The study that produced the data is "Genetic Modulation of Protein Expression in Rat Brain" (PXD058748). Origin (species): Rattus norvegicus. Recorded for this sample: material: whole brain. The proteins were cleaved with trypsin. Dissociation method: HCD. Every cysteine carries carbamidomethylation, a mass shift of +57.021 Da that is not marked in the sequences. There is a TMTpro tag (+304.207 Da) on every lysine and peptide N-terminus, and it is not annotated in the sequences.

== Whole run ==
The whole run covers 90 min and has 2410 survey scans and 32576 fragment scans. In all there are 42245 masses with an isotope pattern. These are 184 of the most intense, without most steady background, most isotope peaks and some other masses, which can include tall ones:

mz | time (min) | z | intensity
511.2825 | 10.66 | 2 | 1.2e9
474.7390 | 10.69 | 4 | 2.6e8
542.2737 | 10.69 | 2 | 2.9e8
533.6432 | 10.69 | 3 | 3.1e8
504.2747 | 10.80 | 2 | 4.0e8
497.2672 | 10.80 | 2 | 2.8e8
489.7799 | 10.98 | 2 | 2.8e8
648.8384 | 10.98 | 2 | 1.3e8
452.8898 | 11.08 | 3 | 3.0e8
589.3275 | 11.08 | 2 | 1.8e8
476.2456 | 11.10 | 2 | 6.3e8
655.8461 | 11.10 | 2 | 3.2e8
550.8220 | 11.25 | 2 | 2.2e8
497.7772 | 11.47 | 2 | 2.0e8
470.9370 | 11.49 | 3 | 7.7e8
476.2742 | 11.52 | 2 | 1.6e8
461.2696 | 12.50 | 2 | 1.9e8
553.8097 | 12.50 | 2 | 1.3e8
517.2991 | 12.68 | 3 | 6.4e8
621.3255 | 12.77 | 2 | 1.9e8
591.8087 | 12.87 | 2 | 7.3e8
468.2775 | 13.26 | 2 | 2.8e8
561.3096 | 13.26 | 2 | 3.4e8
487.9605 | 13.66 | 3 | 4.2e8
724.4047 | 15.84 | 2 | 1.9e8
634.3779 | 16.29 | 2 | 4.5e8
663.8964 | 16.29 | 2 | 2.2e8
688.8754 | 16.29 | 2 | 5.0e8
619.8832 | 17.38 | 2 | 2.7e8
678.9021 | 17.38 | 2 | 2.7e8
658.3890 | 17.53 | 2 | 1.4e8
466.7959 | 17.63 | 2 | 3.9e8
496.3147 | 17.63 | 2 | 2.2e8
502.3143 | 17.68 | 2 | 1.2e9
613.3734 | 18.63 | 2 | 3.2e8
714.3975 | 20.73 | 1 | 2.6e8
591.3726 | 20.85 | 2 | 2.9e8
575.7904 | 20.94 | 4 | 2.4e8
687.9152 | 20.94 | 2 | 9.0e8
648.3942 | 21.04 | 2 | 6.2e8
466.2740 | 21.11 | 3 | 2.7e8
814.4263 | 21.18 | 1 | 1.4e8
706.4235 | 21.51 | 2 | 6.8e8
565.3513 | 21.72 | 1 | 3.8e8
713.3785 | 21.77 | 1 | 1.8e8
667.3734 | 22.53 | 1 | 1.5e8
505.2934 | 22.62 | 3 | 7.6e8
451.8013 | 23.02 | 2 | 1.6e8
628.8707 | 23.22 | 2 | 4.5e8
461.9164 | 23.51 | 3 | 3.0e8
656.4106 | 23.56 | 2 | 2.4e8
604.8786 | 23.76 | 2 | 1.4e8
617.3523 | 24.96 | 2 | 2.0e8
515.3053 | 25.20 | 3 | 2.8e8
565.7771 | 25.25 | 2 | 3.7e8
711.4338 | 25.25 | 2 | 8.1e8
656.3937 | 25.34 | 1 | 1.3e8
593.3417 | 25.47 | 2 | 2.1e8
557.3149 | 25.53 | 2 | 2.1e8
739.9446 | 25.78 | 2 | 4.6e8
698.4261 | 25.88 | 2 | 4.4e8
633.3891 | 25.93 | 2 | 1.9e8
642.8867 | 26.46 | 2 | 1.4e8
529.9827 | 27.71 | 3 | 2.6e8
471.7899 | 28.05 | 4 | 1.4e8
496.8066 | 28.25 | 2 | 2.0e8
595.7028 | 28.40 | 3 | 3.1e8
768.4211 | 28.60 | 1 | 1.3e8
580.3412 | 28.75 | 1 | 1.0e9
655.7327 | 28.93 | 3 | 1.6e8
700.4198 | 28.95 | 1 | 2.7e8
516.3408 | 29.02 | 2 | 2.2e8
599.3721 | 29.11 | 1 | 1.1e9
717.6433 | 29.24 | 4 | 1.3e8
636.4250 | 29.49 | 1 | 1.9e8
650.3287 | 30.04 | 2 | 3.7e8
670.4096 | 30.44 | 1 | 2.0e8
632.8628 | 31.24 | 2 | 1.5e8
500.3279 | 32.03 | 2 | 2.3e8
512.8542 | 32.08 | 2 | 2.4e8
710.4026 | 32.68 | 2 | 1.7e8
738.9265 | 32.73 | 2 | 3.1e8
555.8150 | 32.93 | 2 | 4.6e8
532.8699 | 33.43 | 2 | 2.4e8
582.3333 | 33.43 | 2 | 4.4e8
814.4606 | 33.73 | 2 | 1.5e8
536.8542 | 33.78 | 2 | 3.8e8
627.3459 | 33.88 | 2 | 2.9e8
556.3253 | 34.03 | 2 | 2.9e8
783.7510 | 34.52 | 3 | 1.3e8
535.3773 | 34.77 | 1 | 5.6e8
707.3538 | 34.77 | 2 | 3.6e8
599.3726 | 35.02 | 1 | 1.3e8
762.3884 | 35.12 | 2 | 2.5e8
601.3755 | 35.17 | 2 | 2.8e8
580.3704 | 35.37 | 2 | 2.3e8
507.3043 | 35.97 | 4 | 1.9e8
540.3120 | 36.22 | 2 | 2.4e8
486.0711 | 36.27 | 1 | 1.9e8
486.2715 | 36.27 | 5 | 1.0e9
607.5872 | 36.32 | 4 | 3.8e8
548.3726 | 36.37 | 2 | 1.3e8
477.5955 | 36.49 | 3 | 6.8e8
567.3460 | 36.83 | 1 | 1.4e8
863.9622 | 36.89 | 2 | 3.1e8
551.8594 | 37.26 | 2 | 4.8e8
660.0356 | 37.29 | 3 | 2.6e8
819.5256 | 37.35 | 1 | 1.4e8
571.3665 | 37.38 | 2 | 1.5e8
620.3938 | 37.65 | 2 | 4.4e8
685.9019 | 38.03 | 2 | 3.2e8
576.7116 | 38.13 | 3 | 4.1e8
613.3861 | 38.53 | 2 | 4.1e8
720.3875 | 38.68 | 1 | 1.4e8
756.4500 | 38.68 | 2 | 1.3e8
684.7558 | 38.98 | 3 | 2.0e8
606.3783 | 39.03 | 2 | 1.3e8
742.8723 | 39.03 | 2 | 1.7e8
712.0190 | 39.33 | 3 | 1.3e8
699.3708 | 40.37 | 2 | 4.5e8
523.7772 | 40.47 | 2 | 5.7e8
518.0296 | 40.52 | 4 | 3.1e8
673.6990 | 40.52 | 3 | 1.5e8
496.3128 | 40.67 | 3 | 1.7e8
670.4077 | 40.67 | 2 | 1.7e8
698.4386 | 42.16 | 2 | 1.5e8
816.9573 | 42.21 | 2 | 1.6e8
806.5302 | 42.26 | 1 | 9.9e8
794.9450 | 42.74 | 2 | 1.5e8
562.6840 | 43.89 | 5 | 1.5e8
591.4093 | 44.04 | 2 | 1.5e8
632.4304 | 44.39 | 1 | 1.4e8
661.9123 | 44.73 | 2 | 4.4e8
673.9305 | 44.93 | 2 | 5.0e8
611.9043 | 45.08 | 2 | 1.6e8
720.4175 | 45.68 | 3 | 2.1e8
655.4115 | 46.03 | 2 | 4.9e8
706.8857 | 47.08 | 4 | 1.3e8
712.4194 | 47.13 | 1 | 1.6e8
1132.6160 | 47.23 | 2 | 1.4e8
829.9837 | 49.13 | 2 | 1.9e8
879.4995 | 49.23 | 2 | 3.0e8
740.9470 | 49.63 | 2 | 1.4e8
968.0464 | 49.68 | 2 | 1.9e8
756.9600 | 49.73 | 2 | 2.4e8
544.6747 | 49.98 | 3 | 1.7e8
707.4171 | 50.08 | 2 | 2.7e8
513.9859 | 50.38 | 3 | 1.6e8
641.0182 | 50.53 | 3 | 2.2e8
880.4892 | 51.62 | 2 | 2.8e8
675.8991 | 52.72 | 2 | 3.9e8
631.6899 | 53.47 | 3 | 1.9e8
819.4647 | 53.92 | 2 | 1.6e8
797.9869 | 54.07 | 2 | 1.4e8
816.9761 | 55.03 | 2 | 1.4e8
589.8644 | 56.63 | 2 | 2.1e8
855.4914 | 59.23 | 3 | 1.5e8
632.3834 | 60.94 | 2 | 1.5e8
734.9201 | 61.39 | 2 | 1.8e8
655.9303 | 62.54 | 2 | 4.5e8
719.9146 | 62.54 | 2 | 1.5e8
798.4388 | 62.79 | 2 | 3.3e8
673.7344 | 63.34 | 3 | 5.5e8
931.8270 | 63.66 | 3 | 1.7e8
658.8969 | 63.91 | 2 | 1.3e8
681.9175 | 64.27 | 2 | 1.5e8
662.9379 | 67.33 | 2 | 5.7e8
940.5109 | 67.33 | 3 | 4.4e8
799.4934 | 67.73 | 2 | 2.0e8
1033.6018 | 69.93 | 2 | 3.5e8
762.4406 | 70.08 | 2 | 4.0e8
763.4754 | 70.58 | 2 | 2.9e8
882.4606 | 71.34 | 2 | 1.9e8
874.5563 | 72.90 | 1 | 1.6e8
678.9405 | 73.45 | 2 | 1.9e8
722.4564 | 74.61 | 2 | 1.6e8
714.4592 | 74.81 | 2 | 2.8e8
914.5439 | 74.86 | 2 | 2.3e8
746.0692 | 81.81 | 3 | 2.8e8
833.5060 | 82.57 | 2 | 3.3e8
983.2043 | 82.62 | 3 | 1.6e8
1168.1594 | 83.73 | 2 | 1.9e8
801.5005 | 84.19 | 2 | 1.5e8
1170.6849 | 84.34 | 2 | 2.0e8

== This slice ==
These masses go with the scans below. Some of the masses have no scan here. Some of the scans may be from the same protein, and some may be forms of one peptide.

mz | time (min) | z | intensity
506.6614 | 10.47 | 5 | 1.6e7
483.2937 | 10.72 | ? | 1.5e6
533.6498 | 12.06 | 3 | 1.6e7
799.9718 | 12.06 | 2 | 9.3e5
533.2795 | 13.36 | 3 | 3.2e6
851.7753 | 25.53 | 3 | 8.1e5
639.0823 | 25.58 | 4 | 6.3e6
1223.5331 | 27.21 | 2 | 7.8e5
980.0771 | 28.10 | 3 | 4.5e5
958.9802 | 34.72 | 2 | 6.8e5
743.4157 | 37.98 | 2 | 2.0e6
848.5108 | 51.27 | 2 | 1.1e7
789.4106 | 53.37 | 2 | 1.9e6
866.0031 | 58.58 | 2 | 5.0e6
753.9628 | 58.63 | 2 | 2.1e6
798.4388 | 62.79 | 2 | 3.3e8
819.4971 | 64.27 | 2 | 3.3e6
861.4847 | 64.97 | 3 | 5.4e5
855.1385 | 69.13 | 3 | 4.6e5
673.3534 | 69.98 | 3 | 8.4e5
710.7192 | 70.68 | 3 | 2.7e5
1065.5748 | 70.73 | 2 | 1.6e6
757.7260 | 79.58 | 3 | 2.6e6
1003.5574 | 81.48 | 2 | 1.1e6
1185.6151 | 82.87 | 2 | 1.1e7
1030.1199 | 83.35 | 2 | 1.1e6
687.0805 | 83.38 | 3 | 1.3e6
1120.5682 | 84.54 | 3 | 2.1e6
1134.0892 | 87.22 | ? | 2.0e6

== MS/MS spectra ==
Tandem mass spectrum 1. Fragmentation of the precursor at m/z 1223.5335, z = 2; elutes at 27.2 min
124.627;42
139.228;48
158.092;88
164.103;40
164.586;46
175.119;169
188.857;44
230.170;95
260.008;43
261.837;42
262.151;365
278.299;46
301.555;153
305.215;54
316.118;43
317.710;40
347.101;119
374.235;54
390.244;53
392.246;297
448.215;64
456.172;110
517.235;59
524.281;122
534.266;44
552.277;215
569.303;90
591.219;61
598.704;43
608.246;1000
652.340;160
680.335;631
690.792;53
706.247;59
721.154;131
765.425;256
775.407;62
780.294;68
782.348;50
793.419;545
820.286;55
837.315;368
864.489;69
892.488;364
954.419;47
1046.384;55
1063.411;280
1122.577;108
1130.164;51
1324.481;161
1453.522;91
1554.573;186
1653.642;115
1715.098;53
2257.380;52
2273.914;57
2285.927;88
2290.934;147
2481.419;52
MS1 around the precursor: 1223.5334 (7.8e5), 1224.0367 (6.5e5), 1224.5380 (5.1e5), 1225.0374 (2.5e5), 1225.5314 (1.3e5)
Candidate peptides:
* SCQLVTETCPEGGDCGESR | 99%
Protein: RCG46046 (Astn1, A6ID38)
Peak annotations: 608.246 y5, 680.335 b3, 793.419 b4, 837.315 y8, 262.151 y2, 892.488 b5, 392.246 b1, 1063.411 y10, 765.425 a4, 552.277 b2, 1554.573 y14, 175.119 y1, 1324.481 y12, 652.340 a3, 524.281 a2, 347.101 internal CGE, 1653.642 y15, 456.172 internal PEGGD, 1122.577 b7, 1453.522 y13, 158.092 y1-NH3, 864.489 a5, 780.294 y7, 448.215 y4, 775.407 b4-H2O, 591.219 y5-NH3, 706.247 y6-NH3, 820.286 y8-NH3, 1046.384 y10-NH3, 305.215 intact tag, 534.266 b2-H2O

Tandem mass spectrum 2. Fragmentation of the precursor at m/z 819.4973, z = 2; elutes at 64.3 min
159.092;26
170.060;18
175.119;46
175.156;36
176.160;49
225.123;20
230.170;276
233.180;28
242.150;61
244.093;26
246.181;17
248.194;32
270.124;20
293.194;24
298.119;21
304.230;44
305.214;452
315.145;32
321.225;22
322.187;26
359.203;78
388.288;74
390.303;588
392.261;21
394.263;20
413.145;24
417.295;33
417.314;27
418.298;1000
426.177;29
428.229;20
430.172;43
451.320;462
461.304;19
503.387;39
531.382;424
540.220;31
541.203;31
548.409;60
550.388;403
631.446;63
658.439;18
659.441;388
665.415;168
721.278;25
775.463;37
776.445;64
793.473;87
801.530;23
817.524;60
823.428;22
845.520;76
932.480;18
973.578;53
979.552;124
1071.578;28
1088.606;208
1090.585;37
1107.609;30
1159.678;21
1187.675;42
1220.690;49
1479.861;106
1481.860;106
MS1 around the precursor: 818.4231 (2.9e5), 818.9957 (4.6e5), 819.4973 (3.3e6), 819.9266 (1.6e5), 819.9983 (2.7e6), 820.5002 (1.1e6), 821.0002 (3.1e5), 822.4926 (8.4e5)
Candidate peptides:
* IIQWQDVK | 99%
Protein: a variant or close relative of Murinoglobulin-1 (Mug1, Q03626)
Peak annotations: 418.298 b1, 390.303 a1, 451.320 y1, 305.214 intact tag, 531.382 b2, 550.388 y2, 659.441 b3, 1088.606 b6, 665.415 y3, 979.552 y5, 793.473 y4, 845.520 b4, 776.445 y4-NH3, 631.446 a3, 242.150 internal IQ, 817.524 a4, 973.578 b5, 1220.690 y7, 430.172 internal WQD, 1187.675 b7, 503.387 a2, 1090.585 y6-NH3, 775.463 y4-H2O, 315.145 internal QW, 1107.609 y6, 1071.578 b6-NH3, 244.093 internal QD, 159.092 immonium W, 1159.678 a7, 428.229 internal IQW

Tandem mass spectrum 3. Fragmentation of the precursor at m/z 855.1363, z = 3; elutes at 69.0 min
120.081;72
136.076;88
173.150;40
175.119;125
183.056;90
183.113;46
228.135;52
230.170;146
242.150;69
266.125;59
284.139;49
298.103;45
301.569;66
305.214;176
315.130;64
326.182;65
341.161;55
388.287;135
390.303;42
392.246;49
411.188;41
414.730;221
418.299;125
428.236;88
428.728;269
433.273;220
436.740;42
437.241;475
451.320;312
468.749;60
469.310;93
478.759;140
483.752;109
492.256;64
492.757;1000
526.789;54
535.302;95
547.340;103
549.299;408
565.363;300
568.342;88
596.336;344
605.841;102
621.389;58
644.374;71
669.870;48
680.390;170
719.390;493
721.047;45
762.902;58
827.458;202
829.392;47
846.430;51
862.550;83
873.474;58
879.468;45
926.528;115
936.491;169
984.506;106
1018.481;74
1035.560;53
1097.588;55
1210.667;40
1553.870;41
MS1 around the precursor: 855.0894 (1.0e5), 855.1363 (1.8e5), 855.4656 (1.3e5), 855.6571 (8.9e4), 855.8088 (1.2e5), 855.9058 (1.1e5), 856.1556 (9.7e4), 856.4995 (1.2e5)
Candidate peptides:
* LEGDHQLLQEGLVFDNK | 99%
Protein: a variant or close relative of Alpha-actinin-1 (Actn1, Q9Z1P2)
Peak annotations: 492.757 b6^2, 719.390 b4, 549.299 b7^2, 451.320 y1, 565.363 y2, 428.728 b5^2, 827.458 y4, 305.214 intact tag, 680.390 y3, 418.299 b1, 926.528 y5, 483.752 b6-H2O^2, 984.506 b6, 547.340 b2, 605.841 b8^2, 120.081 immonium F, 242.150 internal QL, 315.130 internal QEG, 266.125 internal HQ, 762.902 b11^2, 1097.588 b7, 669.870 b9^2, 390.303 a1, 1210.667 b8

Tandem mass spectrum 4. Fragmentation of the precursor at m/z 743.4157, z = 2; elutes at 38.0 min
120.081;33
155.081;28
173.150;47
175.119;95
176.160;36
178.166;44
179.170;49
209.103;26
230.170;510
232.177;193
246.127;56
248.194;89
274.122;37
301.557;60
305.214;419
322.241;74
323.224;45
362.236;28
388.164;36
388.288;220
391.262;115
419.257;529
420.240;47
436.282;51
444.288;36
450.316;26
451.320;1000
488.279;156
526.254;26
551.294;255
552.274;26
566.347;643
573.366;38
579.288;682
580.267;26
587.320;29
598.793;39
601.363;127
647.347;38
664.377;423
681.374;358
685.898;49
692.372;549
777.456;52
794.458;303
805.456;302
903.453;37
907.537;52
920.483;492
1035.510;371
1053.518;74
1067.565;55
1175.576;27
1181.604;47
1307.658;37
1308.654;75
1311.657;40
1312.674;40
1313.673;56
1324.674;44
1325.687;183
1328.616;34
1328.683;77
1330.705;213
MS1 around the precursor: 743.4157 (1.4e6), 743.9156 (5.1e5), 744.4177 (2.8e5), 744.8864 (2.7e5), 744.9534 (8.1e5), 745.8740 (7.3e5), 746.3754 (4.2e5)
Candidate peptides:
* NCILDDK | 99%
Protein: Vacuolar protein sorting 13 homolog A (Vps13a, A0A8I5ZVN0)
Peak annotations: 451.320 y1, 579.288 b2, 566.347 y2, 692.372 b3, 419.257 b1, 920.483 b5, 664.377 a3, 305.214 intact tag, 1035.510 b6, 681.374 y3, 794.458 y4, 805.456 b4, 551.294 a2, 391.262 a1, 246.127 internal CI-CO, 1067.565 y6, 777.456 a4, 907.537 y5, 274.122 internal CI, 903.453 b5-NH3

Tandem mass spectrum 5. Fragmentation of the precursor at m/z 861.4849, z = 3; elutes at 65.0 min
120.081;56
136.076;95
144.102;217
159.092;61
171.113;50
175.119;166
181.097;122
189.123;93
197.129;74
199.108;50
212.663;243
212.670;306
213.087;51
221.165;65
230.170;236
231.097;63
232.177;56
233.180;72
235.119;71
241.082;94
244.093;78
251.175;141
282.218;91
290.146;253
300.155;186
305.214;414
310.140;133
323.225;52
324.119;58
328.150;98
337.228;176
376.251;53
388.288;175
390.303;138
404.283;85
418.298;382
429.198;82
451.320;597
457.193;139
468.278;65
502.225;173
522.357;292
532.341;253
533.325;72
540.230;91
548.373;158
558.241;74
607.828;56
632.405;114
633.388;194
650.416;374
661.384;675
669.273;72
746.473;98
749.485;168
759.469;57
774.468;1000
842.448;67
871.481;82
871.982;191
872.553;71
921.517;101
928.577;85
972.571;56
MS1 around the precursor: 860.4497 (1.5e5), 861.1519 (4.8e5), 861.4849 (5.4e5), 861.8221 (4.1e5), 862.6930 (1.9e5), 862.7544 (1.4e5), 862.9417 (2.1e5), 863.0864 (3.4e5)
Candidate peptides:
* INELPTEETEIM(ox)IVQAK | 90%
Protein: Bromodomain containing 4 (Brd4, D3ZGX8)
Peak annotations: 774.468 b4, 661.384 b3, 451.320 y1, 305.214 intact tag, 418.298 b1, 650.416 y3, 522.357 y2, 532.341 b2, 633.388 a3, 749.485 y4, 457.193 internal PTEE, 390.303 a1, 310.140 internal PTE-H2O, 181.097 internal PT-H2O, 632.405 y3-H2O, 328.150 internal PTE, 746.473 a4, 244.093 internal NE, 558.241 internal PTEET, 231.097 internal TE, 972.571 b6, 213.087 internal TE-H2O, 171.113 internal PT-CO, 199.108 internal PT

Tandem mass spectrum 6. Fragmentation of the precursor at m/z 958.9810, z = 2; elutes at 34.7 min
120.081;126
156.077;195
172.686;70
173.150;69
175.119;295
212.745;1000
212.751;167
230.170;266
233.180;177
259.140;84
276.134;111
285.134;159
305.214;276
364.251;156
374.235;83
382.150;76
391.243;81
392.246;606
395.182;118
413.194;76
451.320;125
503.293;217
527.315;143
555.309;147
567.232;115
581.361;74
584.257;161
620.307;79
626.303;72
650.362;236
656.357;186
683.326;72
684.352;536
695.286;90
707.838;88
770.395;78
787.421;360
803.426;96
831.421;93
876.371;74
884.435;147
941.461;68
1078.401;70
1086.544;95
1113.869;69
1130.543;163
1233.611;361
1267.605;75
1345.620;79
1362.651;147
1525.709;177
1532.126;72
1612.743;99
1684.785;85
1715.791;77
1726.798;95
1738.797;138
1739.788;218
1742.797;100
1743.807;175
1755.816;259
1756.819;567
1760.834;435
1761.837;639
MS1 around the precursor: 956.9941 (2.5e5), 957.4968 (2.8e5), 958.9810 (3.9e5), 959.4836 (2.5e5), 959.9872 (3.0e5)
Candidate peptides:
* SYEFQGNHFQVTR | 99%
Protein: Dipeptidyl peptidase 3 (Dpp3, O55096)
Peak annotations: 392.246 b1, 684.352 b3, 1233.611 y10, 787.421 y6, 175.119 y1, 305.214 intact tag, 650.362 y5, 503.293 y4, 656.357 a3, 1525.709 y12, 1130.543 b7, 285.134 internal HF, 364.251 a1, 1362.651 y11, 555.309 b2, 884.435 y7-NH3, 527.315 a2, 120.081 immonium F, 276.134 internal FQ, 803.426 a4, 1086.544 y9, 831.421 b4, 707.838 b9^2, 259.140 y2-NH3, 1345.620 y11-NH3, 770.395 y6-NH3, 413.194 internal HFQ, 1267.605 b8, 941.461 b5-H2O

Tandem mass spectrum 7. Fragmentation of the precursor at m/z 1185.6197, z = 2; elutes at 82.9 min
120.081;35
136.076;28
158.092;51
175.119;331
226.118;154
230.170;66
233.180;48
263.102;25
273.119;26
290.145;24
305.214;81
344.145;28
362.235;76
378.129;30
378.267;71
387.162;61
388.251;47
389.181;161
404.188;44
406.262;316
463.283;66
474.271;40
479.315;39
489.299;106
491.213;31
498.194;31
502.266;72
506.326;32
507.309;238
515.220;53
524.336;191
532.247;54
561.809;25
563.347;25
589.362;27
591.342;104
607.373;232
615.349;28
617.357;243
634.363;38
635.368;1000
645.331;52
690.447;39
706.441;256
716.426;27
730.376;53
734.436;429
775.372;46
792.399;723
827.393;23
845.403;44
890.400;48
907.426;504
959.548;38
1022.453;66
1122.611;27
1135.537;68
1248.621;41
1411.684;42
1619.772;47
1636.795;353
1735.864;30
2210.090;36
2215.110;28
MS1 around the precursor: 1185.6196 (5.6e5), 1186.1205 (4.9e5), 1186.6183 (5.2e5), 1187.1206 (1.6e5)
Candidate peptides:
* TTQVPQYILDDFIQNDR | 99%
Protein: ATP-dependent RNA helicase A (Dhx9, A0A8I6ABZ7)
Peak annotations: 635.368 b3, 792.399 y6, 907.426 y7, 734.436 b4, 1636.795 y13, 175.119 y1, 406.262 b1, 706.441 a4, 617.357 b3-H2O, 507.309 b2, 607.373 a3, 389.181 internal PQY, 226.118 internal PQ, 489.299 b2-H2O, 305.214 intact tag, 502.266 internal PQYI, 378.267 a1, 1135.537 y9, 1022.453 y8, 387.162 y3-NH3, 532.247 y4, 730.376 internal PQYILD, 515.220 y4-NH3, 645.331 y5, 158.092 y1-NH3, 890.400 y7-NH3, 1619.772 y13-NH3, 775.372 y6-NH3, 404.188 y3, 1411.684 y11, 1248.621 y10, 479.315 a2, 959.548 b6, 120.081 immonium F, 491.213 internal LDDF, 378.129 internal DDF, 1735.864 y14, 615.349 internal PQYIL, 344.145 internal LDD, 136.076 immonium Y, 716.426 b4-H2O, 1122.611 b7, 273.119 y2-NH3, 263.102 internal DF, 290.145 y2

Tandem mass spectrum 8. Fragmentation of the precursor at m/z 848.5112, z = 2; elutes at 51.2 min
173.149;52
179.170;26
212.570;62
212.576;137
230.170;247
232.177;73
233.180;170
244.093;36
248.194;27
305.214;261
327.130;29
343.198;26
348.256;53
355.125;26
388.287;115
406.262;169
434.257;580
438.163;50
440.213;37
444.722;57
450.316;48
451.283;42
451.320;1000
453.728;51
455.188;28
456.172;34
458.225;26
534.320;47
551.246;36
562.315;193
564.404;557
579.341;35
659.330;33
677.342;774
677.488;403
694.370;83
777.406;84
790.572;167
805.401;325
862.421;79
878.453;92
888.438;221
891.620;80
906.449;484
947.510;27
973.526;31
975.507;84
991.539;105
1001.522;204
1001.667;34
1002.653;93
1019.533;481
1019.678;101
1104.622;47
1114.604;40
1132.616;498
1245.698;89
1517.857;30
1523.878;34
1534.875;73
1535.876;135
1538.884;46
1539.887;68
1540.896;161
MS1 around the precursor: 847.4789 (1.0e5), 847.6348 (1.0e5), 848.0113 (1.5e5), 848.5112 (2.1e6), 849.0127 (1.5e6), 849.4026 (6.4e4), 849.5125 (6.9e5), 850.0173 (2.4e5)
Candidate peptides:
* EQDQTLLLK | 99%
Protein: Cytoplasmic linker associated protein 1 (Clasp1, A0A1B0GWM1)
Peak annotations: 451.320 y1, 677.342 b3, 434.257 b1, 564.404 y2, 1132.616 b7, 906.449 b5, 1019.533 b6, 677.488 y3, 805.401 b4, 305.214 intact tag, 888.438 b5-H2O, 1001.522 b6-H2O, 562.315 b2, 406.262 a1, 790.572 y4, 991.539 a6, 1019.678 y6, 1002.653 y6-NH3, 878.453 a5, 1245.698 b8, 777.406 a4, 891.620 y5, 1104.622 a7, 534.320 a2, 1114.604 b7-H2O, 244.093 internal QD, 1001.667 y6-H2O, 659.330 b3-H2O, 458.225 internal DQTL, 343.198 internal QTL

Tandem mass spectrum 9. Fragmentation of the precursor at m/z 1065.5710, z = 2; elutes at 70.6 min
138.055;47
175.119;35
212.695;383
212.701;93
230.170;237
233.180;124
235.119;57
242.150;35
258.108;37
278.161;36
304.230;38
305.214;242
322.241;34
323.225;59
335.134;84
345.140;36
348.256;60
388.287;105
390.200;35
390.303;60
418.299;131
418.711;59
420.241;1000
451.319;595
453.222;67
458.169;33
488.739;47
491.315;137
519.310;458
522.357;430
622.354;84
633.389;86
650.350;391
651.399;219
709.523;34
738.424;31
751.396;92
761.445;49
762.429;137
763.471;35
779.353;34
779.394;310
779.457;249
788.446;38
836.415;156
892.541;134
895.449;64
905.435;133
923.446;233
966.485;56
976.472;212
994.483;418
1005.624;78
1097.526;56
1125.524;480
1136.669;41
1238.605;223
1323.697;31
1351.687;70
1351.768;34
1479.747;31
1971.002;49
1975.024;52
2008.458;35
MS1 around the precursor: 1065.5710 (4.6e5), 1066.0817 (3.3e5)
Candidate peptides:
* DVMEGSAMLIQEAK | 99%
Protein: Talin 2 (Tln2, D3ZA84)
Peak annotations: 420.241 b1, 451.319 y1, 1125.524 b8, 519.310 b2, 522.357 y2, 994.483 b7, 650.350 b3, 779.394 b4, 779.457 y4, 305.214 intact tag, 923.446 b6, 1238.605 b9, 651.399 y3, 976.472 b7-H2O, 836.415 b5, 762.429 y4-NH3, 491.315 a2, 892.541 y5, 905.435 b6-H2O, 751.396 a4, 633.389 y3-H2O, 622.354 a3, 1005.624 y6, 1351.687 b10, 895.449 a6, 966.485 a7, 1097.526 a8, 761.445 y4-H2O, 1136.669 y7, 258.108 internal QE, 345.140 internal EGSA, 242.150 internal IQ, 1351.768 y10, 1479.747 b11, 1323.697 a10

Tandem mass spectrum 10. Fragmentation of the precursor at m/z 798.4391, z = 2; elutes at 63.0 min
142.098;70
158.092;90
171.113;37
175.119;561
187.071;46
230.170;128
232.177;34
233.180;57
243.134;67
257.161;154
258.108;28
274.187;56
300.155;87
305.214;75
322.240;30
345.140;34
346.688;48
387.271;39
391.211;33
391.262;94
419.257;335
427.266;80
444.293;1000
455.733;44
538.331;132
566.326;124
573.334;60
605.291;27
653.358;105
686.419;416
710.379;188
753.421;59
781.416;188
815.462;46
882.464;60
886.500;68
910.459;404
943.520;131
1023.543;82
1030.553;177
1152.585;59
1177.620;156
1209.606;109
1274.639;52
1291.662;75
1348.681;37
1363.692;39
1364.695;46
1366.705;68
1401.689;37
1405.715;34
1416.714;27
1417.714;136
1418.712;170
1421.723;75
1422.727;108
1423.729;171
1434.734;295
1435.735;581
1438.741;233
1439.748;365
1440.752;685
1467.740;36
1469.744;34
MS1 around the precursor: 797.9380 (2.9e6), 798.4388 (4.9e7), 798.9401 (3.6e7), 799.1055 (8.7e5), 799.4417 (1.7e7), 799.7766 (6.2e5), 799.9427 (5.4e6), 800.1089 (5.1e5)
Candidate peptides:
* NFSGAELEGLVR | 99%
Protein: Vesicle-fusing ATPase (Nsf, Q9QUL6)
Peak annotations: 444.293 y4, 175.119 y1, 686.419 y6, 910.459 b6, 419.257 b1, 710.379 b4, 781.416 b5, 1030.553 y10, 1177.620 y11, 257.161 y2-NH3, 538.331 a2, 943.520 y9, 566.326 b2, 1209.606 b9, 653.358 b3, 391.262 a1, 158.092 y1-NH3, 300.155 internal LEG, 1023.543 b7, 427.266 y4-NH3, 305.214 intact tag, 886.500 y8, 243.134 internal EL, 573.334 y5, 882.464 a6, 753.421 a5, 1152.585 b8, 274.187 y2, 815.462 y7, 187.071 internal EG, 387.271 y3, 171.113 internal GL, 345.140 internal SGAE, 258.108 internal GAE

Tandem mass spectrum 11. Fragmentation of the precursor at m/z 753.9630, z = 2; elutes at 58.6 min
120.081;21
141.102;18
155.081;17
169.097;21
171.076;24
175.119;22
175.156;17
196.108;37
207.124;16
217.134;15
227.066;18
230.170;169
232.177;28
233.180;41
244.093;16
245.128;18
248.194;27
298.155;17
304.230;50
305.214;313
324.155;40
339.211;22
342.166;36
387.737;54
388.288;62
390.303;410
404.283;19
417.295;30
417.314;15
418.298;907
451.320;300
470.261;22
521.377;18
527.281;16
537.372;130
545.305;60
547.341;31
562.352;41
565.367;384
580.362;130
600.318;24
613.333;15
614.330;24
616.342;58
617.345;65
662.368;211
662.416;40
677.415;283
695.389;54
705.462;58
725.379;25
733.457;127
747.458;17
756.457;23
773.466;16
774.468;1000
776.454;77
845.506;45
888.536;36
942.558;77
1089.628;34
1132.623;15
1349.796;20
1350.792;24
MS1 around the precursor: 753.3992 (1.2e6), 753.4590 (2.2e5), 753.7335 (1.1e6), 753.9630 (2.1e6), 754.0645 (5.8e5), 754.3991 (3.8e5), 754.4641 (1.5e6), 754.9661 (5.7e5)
Candidate peptides:
* LFPAPPEK | 99%
Protein: Secretogranin-3 (Scg3, P47868)
Peak annotations: 774.468 y4, 418.298 b1, 390.303 a1, 565.367 b2, 305.214 intact tag, 451.320 y1, 677.415 y3, 537.372 a2, 580.362 y2, 733.457 b4, 942.558 y6, 705.462 a4, 387.737 y4^2, 845.506 y5, 562.352 y2-H2O, 662.416 b3, 324.155 internal PPE, 1089.628 y7, 756.457 y4-H2O, 169.097 internal PA, 120.081 immonium F, 245.128 internal FP, 141.102 internal PA-CO, 217.134 internal FP-CO

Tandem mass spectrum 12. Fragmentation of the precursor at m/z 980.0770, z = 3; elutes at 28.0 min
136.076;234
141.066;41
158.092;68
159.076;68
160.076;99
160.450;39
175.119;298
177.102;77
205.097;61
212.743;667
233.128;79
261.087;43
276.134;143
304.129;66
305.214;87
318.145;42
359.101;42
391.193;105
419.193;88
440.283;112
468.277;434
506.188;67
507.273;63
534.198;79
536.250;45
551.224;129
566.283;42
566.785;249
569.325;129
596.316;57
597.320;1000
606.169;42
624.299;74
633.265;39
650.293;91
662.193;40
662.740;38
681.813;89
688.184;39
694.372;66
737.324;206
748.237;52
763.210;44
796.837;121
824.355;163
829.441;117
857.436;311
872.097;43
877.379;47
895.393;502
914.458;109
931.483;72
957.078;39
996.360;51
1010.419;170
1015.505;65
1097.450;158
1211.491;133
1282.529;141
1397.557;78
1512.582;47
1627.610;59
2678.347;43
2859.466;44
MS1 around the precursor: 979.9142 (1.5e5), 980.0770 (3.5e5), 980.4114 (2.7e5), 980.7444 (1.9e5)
Candidate peptides:
* YEPYGM(ox)YSDDDANSDASSVCSER | 90%
Protein: Cytoplasmic linker associated protein 1 (Clasp1, A0A1B0GWM1)
Peak annotations: 597.320 b2, 895.393 y8, 468.277 b1, 857.436 b4, 175.119 y1, 136.076 immonium Y, 737.324 y6, 1010.419 y9, 824.355 y7, 1097.450 y10, 1282.529 y12, 1211.491 y11, 569.325 a2, 551.224 y4, 829.441 a4, 440.283 a1, 914.458 b5, 391.193 y3, 650.293 y5, 305.214 intact tag, 534.198 y4-NH3, 1397.557 y13, 158.092 y1-NH3, 159.076 internal AS, 694.372 b3, 1627.610 y15, 877.379 y8-H2O, 1512.582 y14, 318.145 internal PYG, 141.066 internal AS-H2O, 633.265 y5-NH3

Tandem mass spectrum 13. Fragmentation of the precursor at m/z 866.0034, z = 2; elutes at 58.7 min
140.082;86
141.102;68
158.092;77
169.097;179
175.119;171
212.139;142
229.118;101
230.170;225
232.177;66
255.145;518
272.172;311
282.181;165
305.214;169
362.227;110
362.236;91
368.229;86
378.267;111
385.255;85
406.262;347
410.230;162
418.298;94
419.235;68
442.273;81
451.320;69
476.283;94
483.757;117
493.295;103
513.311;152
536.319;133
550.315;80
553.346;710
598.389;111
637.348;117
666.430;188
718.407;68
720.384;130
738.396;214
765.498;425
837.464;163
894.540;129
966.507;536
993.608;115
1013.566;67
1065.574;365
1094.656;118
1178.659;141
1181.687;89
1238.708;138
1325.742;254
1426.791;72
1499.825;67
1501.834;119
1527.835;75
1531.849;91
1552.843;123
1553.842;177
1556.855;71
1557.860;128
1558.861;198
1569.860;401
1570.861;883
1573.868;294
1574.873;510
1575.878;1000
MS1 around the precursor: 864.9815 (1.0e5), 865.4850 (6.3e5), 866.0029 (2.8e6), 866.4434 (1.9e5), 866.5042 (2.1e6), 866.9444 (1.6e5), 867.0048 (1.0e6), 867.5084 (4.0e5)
Candidate peptides:
* TSGSTVEVIPALPR | 99%
Protein: Trafficking protein particle complex subunit 9 (Trappc9, E9PU02)
Peak annotations: 553.346 y5, 966.507 b7, 255.145 y2-NH3, 765.498 y7, 1065.574 b8, 406.262 b1, 272.172 y2, 1325.742 y13, 738.396 b5, 666.430 y6, 169.097 internal PA, 175.119 y1, 305.214 intact tag, 282.181 internal IPA, 837.464 b6, 1178.659 b9, 1238.708 y12, 536.319 y5-NH3, 720.384 b5-H2O, 894.540 y8, 1094.656 y10, 637.348 b4, 993.608 y9, 378.267 a1, 493.295 b2, 229.118 internal VE, 1181.687 y11, 368.229 y3-NH3, 385.255 y3, 550.315 b3, 158.092 y1-NH3, 141.102 internal PA-CO

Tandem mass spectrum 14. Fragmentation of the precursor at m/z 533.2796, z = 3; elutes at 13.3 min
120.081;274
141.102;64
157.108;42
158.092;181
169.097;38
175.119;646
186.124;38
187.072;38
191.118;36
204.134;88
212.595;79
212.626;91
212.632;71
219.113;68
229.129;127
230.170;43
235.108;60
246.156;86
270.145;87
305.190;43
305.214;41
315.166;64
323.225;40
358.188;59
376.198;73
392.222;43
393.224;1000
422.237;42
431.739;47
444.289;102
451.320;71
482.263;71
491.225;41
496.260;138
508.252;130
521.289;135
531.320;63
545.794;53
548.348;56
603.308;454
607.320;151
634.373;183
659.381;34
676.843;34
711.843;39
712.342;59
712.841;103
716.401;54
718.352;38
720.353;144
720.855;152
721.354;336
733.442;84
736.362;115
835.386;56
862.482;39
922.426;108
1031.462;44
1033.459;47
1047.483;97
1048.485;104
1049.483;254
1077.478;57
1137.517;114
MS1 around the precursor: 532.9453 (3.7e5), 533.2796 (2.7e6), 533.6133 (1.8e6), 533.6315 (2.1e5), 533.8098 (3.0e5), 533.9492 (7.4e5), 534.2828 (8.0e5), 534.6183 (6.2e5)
Candidate peptides:
* RSQGEEVDFAR | 99%
Protein: N(G),N(G)-dimethylarginine dimethylaminohydrolase 1 (Ddah1, O08557)
Peak annotations: 393.224 y3, 175.119 y1, 603.308 b8^2, 120.081 immonium F, 158.092 y1-NH3, 607.320 y5, 496.260 b6^2, 508.252 y4, 229.129 y2-NH3, 736.362 y6, 1137.517 y10, 922.426 y8, 246.156 y2, 376.198 y3-NH3, 219.113 internal FA, 531.320 b2-NH3, 548.348 b2, 716.401 b4-NH3, 545.794 b7^2, 1033.459 y9-NH3, 431.739 b5^2, 157.108 y1-H2O, 305.214 intact tag, 491.225 y4-NH3, 187.072 internal GE, 718.352 y6-H2O, 191.118 internal FA-CO, 676.843 b9^2, 659.381 b3-NH3

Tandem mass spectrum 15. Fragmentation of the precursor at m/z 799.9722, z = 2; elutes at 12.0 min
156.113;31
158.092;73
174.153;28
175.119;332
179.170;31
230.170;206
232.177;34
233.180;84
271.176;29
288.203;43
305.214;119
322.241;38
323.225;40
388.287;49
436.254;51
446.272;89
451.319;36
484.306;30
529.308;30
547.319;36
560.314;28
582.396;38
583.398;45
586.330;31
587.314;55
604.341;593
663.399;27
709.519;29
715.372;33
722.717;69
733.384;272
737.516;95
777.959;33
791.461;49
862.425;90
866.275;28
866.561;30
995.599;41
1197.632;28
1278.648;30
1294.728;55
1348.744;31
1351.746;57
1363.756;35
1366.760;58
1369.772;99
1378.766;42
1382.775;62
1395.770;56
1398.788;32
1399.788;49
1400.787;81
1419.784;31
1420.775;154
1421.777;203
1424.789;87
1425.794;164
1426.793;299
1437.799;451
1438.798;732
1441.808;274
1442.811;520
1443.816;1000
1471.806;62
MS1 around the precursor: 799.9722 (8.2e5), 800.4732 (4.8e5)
Candidate peptides:
* KEEGTGTLR | 99%
Protein: Talin 2 (Tln2, D3ZA84)
Peak annotations: 604.341 y6, 175.119 y1, 733.384 y7, 305.214 intact tag, 737.516 b1, 862.425 y8, 446.272 y4, 158.092 y1-NH3, 587.314 y6-NH3, 791.461 precursor-NH3^2, 288.203 y2, 995.599 b3, 547.319 y5, 715.372 y7-H2O, 586.330 y6-H2O, 866.561 b2, 529.308 y5-H2O, 271.176 y2-NH3, 709.519 a1

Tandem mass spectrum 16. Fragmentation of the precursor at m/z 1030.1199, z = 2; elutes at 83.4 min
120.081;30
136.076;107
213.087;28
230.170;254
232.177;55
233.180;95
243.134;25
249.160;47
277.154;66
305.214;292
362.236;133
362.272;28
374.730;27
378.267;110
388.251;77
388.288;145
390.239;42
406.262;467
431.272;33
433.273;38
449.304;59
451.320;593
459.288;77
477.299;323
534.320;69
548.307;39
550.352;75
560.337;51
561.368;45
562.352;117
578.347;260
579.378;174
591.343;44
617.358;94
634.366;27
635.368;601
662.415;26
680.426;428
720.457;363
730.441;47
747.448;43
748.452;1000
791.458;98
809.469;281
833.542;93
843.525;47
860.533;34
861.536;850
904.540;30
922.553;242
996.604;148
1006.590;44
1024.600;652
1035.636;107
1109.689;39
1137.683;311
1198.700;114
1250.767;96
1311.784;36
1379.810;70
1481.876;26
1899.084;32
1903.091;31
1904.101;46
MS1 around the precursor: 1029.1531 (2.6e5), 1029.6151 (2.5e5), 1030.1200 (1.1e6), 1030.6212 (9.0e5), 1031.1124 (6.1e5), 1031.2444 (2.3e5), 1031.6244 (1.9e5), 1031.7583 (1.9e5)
Candidate peptides:
* TATGLLYIIETQK | 99%
Protein: Vacuolar protein sorting 13 homolog A (Vps13a, A0A8I5ZVN0)
Peak annotations: 748.452 b5, 861.536 b6, 1024.600 b7, 635.368 b4, 451.320 y1, 406.262 b1, 680.426 y3, 720.457 a5, 477.299 b2, 1137.683 b8, 305.214 intact tag, 809.469 y4, 578.347 b3, 922.553 y5, 579.378 y2, 996.604 a7, 562.352 y2-NH3, 1198.700 y7, 378.267 a1, 1035.636 y6, 136.076 immonium Y, 791.458 y4-H2O, 1250.767 b9, 617.358 b4-H2O, 833.542 a6, 459.288 b2-H2O, 550.352 a3, 1379.810 b10, 277.154 internal LY, 449.304 a2, 560.337 b3-H2O, 730.441 b5-H2O, 249.160 internal LY-CO, 843.525 b6-H2O, 561.368 y2-H2O, 591.343 y7-NH3^2, 1006.590 b7-H2O, 390.239 internal LLY, 1109.689 a8, 1311.784 y8, 904.540 y5-H2O, 1481.876 y10, 662.415 y3-H2O, 243.134 internal IE

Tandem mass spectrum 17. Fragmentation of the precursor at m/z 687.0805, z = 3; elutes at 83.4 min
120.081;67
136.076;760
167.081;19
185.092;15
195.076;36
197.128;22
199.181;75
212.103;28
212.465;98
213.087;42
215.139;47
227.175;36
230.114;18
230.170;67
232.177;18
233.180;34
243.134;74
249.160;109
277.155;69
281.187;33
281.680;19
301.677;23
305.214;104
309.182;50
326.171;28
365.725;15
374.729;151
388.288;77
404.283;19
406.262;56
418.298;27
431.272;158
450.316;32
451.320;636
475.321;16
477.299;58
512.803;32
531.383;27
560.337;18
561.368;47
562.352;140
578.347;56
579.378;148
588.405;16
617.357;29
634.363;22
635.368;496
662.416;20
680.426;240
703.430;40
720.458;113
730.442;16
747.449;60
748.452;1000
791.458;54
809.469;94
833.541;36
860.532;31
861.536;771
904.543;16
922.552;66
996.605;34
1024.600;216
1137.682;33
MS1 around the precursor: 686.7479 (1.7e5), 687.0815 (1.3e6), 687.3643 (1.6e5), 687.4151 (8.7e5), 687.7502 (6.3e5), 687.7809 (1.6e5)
Same neutral mass as scan 16, at another charge and at about the same time. Shared peaks include that scan's b6, b7, b8, y1, y2, y3, y4 and y5.
Candidate peptides:
* TATGLLYIIETQK | 99%
Protein: Vacuolar protein sorting 13 homolog A (Vps13a, A0A8I5ZVN0)
Peak annotations: 748.452 b5, 861.536 b6, 136.076 immonium Y, 451.320 y1, 635.368 b4, 680.426 y3, 1024.600 b7, 579.378 y2, 562.352 y2-NH3, 720.458 a5, 249.160 internal LY-CO, 305.214 intact tag, 809.469 y4, 199.181 internal LL-CO, 243.134 internal IE, 277.155 internal LY, 922.552 y5, 477.299 b2, 406.262 b1, 578.347 b3, 791.458 y4-H2O, 561.368 y2-H2O, 215.139 internal IE-CO, 227.175 internal LL, 833.541 a6, 996.605 a7, 1137.682 b8, 617.357 b4-H2O, 212.103 internal TQ-H2O, 662.416 y3-H2O, 281.680 y2-NH3^2, 230.114 internal TQ, 560.337 b3-H2O, 730.442 b5-H2O, 904.543 y5-H2O

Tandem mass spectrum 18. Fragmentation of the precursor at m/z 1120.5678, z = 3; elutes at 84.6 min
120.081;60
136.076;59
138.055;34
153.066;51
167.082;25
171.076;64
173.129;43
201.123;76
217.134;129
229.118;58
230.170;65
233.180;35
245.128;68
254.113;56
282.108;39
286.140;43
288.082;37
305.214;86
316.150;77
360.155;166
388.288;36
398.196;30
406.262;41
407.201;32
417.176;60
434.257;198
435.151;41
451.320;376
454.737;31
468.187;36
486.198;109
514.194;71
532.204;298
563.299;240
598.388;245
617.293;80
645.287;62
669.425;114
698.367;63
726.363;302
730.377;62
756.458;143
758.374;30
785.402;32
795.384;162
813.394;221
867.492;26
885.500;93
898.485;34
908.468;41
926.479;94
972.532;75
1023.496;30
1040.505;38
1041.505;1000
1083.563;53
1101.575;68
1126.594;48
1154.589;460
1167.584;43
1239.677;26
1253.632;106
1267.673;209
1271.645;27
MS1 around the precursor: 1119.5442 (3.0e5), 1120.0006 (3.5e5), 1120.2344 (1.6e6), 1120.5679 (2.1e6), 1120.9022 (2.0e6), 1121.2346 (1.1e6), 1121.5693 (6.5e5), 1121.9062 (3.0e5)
Candidate peptides:
* EEYSLDLIPFDGDLLSM(ox)ESESAFK | 99%
Protein: Vacuolar protein sorting-associated protein 33A (Vps33a, Q63615)
Peak annotations: 1041.505 b6, 1154.589 b7, 451.320 y1, 726.363 b3, 532.204 internal PFDGD, 598.388 y2, 563.299 b2, 813.394 b4, 1267.673 b8, 434.257 b1, 360.155 internal PFD, 795.384 b4-H2O, 756.458 y4, 217.134 internal PF-CO, 669.425 y3, 926.479 b5, 885.500 y5, 305.214 intact tag, 316.150 internal SLD, 201.123 internal SL, 972.532 y6, 245.128 internal PF, 1101.575 y7, 698.367 a3, 645.287 internal PFDGDL, 120.081 immonium F, 417.176 internal PFDG, 136.076 immonium Y, 229.118 internal LD, 1083.563 y7-H2O, 1126.594 a7, 286.140 internal GDL, 173.129 internal SL-CO, 908.468 b5-H2O, 406.262 a1, 435.151 internal FDGD, 288.082 internal DGD, 898.485 a5, 785.402 a4, 1023.496 b6-H2O, 1271.645 y9-CH4SO, 867.492 y5-H2O, 1239.677 a8

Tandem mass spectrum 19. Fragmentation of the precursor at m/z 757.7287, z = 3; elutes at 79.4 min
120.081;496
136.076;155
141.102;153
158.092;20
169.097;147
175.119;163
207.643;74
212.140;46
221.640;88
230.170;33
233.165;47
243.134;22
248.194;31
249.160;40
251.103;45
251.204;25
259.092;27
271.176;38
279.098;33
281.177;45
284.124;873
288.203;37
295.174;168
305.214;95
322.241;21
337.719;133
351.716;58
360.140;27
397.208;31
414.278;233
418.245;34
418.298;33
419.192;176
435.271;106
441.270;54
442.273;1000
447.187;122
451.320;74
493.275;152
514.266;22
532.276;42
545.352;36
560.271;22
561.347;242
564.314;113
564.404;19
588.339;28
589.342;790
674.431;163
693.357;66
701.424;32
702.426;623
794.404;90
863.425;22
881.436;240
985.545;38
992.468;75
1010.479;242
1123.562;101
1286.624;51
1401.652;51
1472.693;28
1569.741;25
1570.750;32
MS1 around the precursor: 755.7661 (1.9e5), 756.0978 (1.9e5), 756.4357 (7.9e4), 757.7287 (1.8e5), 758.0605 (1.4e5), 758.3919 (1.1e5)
Candidate peptides:
* HFIPADYLESTEEFIR | 99%
Protein: Sorbin and SH3 domain containing 1 (Sorbs1, A0ABK0LDC1)
Peak annotations: 442.273 b1, 284.124 internal PAD, 589.342 b2, 702.426 b3, 120.081 immonium F, 1010.479 y8, 561.347 a2, 881.436 y7, 414.278 a1, 295.174 b2^2, 175.119 y1, 674.431 a3, 136.076 immonium Y, 141.102 internal PA-CO, 493.275 b6^2, 169.097 internal PA, 447.187 internal PADY, 564.314 y4, 435.271 y3, 1123.562 y9, 305.214 intact tag, 794.404 y6, 221.640 b1^2, 693.357 y5, 351.716 b3^2, 1286.624 y10, 1401.652 y11, 251.103 internal DY-CO, 985.545 b6, 271.176 y2-NH3, 288.203 y2, 418.245 y3-NH3, 279.098 internal DY, 1570.750 y13 M+1, 397.208 internal IPAD, 1472.693 y12, 360.140 internal TEE, 259.092 internal EE, 1569.741 y13, 243.134 internal LE, 560.271 internal PADYL, 863.425 y7-H2O, 158.092 y1-NH3

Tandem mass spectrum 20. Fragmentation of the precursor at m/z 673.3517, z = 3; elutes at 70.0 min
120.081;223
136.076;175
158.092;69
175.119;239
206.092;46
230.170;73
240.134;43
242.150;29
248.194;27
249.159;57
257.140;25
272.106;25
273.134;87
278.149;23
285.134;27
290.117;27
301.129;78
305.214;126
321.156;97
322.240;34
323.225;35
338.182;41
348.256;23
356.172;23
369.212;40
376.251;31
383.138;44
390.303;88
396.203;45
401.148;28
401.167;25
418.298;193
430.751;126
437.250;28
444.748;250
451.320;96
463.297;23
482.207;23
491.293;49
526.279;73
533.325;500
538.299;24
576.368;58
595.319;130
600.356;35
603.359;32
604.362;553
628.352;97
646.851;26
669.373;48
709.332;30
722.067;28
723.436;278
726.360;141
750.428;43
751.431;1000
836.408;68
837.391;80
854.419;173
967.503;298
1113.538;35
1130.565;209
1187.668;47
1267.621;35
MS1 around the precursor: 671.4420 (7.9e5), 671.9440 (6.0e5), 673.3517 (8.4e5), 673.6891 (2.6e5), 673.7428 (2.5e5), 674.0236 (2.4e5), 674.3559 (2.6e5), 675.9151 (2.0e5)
Candidate peptides:
* IDAFHYIQMGTVYR | 99%
Protein: 5'-nucleotidase domain containing 3 (Nt5dc3, D3ZAI6)
Peak annotations: 751.431 b4, 604.362 b3, 533.325 b2, 967.503 y8, 723.436 a4, 444.748 b5^2, 175.119 y1, 120.081 immonium F, 1130.565 y9, 418.298 b1, 136.076 immonium Y, 854.419 y7, 726.360 y6, 595.319 y5, 305.214 intact tag, 321.156 y2-NH3, 390.303 a1, 273.134 internal HY-CO, 837.391 y7-NH3, 301.129 internal HY, 526.279 b6^2, 158.092 y1-NH3, 836.408 y7-H2O, 576.368 a3, 338.182 y2, 1113.538 y9-NH3, 1267.621 y10, 709.332 y6-NH3, 242.150 internal IQ, 437.250 y3, 290.117 internal MGT, 285.134 internal FH, 646.851 b8^2, 272.106 internal MGT-H2O, 257.140 internal FH-CO, 538.299 y4, 356.172 internal AFH

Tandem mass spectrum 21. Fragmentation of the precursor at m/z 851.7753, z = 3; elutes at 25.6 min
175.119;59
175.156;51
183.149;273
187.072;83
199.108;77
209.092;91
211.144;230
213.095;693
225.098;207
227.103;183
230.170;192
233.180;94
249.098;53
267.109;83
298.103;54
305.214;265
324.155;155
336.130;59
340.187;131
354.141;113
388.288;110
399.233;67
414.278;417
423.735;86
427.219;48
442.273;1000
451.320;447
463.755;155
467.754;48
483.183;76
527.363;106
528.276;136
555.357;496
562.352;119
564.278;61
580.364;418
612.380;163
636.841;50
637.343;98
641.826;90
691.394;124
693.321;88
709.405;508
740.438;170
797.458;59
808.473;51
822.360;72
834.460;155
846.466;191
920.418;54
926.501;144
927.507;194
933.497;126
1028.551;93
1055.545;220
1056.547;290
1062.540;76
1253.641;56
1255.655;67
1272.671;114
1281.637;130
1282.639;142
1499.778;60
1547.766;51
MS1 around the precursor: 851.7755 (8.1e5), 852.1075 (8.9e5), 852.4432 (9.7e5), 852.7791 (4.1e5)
Candidate peptides:
* HIGQGEEPEPLESHEEK | 99%
Protein: Capping protein inhibiting regulator of actin dynamics (Cracd, A0ABK0LCY4)
Peak annotations: 442.273 b1, 709.405 y3, 555.357 b2, 451.320 y1, 580.364 y2, 414.278 a1, 1056.547 b7 M+1, 183.149 internal PL-CO, 305.214 intact tag, 211.144 internal PL, 1055.545 b7, 225.098 internal SH, 846.466 y4, 227.103 internal EP, 740.438 b4, 612.380 b3, 324.155 internal PEP, 463.755 b6^2, 926.501 b6, 1282.639 b9 M+1, 528.276 b7^2, 340.187 internal EPL, 1281.637 b9, 933.497 y5, 691.394 y3-H2O, 562.352 y2-H2O, 1272.671 y8, 354.141 internal ESH, 527.363 a2, 209.092 internal EP-H2O, 693.321 internal PLESHE, 423.735 y4^2, 267.109 internal HE, 187.072 internal GE, 199.108 internal EP-CO, 1062.540 y6, 483.183 internal ESHE, 1255.655 y8-NH3, 399.233 b5^2, 564.278 internal PLESH, 336.130 internal ESH-H2O, 797.458 b5, 1253.641 a9, 249.098 internal HE-H2O, 636.841 y8^2, 427.219 internal PLES

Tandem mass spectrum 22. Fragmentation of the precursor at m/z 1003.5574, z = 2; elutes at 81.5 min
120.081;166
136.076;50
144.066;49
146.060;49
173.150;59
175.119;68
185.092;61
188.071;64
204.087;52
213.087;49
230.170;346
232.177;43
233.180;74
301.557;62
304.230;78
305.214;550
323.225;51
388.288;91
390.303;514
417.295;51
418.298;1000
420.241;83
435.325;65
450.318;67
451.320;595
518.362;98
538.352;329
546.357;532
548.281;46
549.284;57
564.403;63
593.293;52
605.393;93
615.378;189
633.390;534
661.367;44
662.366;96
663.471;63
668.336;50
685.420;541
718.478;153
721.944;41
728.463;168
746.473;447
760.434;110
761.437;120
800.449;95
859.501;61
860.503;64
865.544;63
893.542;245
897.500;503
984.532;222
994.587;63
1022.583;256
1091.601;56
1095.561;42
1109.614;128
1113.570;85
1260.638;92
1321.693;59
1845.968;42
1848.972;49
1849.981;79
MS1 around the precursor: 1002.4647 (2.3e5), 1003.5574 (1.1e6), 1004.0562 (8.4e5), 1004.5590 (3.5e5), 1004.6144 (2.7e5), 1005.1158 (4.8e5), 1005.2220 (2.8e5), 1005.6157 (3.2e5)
Candidate peptides:
* LQSLFESPDFSK | 99%
Protein: Alpha-2 antiplasmin (Serpinf1, Q68G45)
Peak annotations: 418.298 b1, 451.320 y1, 305.214 intact tag, 685.420 y3, 633.390 b3, 546.357 b2, 390.303 a1, 897.500 y5, 746.473 b4, 538.352 y2, 1022.583 b6, 893.542 b5, 984.532 y6, 615.378 b3-H2O, 728.463 b4-H2O, 120.081 immonium F, 718.478 a4, 1109.614 b7, 518.362 a2, 800.449 y4, 605.393 a3, 1260.638 y8, 1113.570 y7, 865.544 a5, 994.587 a6, 185.092 internal SP, 1321.693 b9, 1091.601 b7-H2O, 213.087 internal PD, 548.281 y7-H2O^2, 1095.561 y7-H2O

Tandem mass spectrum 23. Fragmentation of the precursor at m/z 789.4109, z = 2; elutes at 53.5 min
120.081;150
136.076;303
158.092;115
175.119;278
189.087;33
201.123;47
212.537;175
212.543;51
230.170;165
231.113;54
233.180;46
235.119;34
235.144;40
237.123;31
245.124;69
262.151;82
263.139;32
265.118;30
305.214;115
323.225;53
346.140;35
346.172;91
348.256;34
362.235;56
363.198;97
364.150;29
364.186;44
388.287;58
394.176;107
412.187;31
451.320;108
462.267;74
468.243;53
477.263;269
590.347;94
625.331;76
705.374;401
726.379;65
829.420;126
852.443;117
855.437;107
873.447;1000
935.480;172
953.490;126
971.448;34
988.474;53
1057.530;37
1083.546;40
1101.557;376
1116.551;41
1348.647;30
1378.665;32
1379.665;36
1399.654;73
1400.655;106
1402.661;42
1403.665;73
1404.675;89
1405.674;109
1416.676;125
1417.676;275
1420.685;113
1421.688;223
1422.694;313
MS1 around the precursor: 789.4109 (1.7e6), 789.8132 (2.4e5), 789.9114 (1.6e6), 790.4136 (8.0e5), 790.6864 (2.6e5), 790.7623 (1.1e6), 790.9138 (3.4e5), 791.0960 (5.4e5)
Candidate peptides:
* GDLDFTYVTSR | 99%
Protein: Auxilin (Dnajc6, A0A8I6AMT9)
Peak annotations: 873.447 y7, 705.374 b4, 1101.557 y9, 136.076 immonium Y, 175.119 y1, 477.263 b2, 935.480 b6-H2O, 120.081 immonium F, 953.490 b6, 852.443 b5, 158.092 y1-NH3, 305.214 intact tag, 394.176 internal FTY-H2O, 855.437 y7-H2O, 363.198 y3, 590.347 b3, 346.172 y3-NH3, 262.151 y2, 625.331 y5, 462.267 y4, 245.124 y2-NH3, 726.379 y6, 362.235 b1, 988.474 y8, 201.123 internal VT, 364.186 internal TYV, 1116.551 b7, 1083.546 y9-H2O, 235.144 internal YV-CO, 346.140 internal DFT-H2O, 971.448 y8-NH3, 189.087 internal TS, 263.139 internal YV, 412.187 internal FTY, 237.123 internal TY-CO, 265.118 internal TY, 364.150 internal DFT

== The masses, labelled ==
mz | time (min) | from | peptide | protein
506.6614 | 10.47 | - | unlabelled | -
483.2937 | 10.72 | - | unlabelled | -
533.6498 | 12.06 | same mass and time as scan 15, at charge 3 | KEEGTGTLR | Tln2
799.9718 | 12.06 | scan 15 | KEEGTGTLR | Tln2
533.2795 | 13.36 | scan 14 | RSQGEEVDFAR | Ddah1
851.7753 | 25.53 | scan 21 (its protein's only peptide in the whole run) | HIGQGEEPEPLESHEEK | Cracd (rests on one peptide)
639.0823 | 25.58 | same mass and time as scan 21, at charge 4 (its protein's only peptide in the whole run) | HIGQGEEPEPLESHEEK | Cracd (rests on one peptide)
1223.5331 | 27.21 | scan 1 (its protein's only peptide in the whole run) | SCQLVTETCPEGGDCGESR | Astn1 (rests on one peptide)
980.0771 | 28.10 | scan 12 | YEPYGM(ox)YSDDDANSDASSVCSER | Clasp1
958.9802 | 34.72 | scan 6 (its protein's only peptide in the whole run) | SYEFQGNHFQVTR | Dpp3 (rests on one peptide)
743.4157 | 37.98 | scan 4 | NCILDDK | Vps13a
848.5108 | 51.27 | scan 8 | EQDQTLLLK | Clasp1
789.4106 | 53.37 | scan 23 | GDLDFTYVTSR | Dnajc6
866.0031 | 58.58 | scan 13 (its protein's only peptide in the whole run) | TSGSTVEVIPALPR | Trappc9 (rests on one peptide)
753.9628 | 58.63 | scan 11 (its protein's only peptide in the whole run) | LFPAPPEK | Scg3 (rests on one peptide)
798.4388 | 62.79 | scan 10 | NFSGAELEGLVR | Nsf
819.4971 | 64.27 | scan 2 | IIQWQDVK | a variant or close relative of Mug1
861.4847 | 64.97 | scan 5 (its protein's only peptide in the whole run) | INELPTEETEIM(ox)IVQAK | Brd4 (rests on one peptide)
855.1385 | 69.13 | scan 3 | LEGDHQLLQEGLVFDNK | a variant or close relative of Actn1
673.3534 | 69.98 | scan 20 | IDAFHYIQMGTVYR | Nt5dc3
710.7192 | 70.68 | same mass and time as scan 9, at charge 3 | DVMEGSAMLIQEAK | Tln2
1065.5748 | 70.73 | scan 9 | DVMEGSAMLIQEAK | Tln2
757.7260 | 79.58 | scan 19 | HFIPADYLESTEEFIR | Sorbs1
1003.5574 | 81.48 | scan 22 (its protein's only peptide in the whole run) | LQSLFESPDFSK | Serpinf1 (rests on one peptide)
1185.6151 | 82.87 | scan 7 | TTQVPQYILDDFIQNDR | Dhx9
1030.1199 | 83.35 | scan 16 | TATGLLYIIETQK | Vps13a
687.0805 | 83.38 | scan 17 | TATGLLYIIETQK | Vps13a
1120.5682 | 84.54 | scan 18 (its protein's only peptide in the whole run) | EEYSLDLIPFDGDLLSM(ox)ESESAFK | Vps33a (rests on one peptide)
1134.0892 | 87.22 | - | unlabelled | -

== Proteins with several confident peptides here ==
- Scans 4, 16 and 17: 2 peptides of Vacuolar protein sorting 13 homolog A (Vps13a, A0A8I5ZVN0). These scans cover residues 629-641 and 1449-1455 of its 3456 residues.
- Scans 8 and 12: 2 peptides of Cytoplasmic linker associated protein 1 (Clasp1, A0A1B0GWM1). These scans cover residues 109-117 and 796-818 of its 1502 residues.
- Scans 9 and 15: 2 peptides of Talin 2 (Tln2, D3ZA84). These scans cover residues 142-150 and 1161-1174 of its 2559 residues.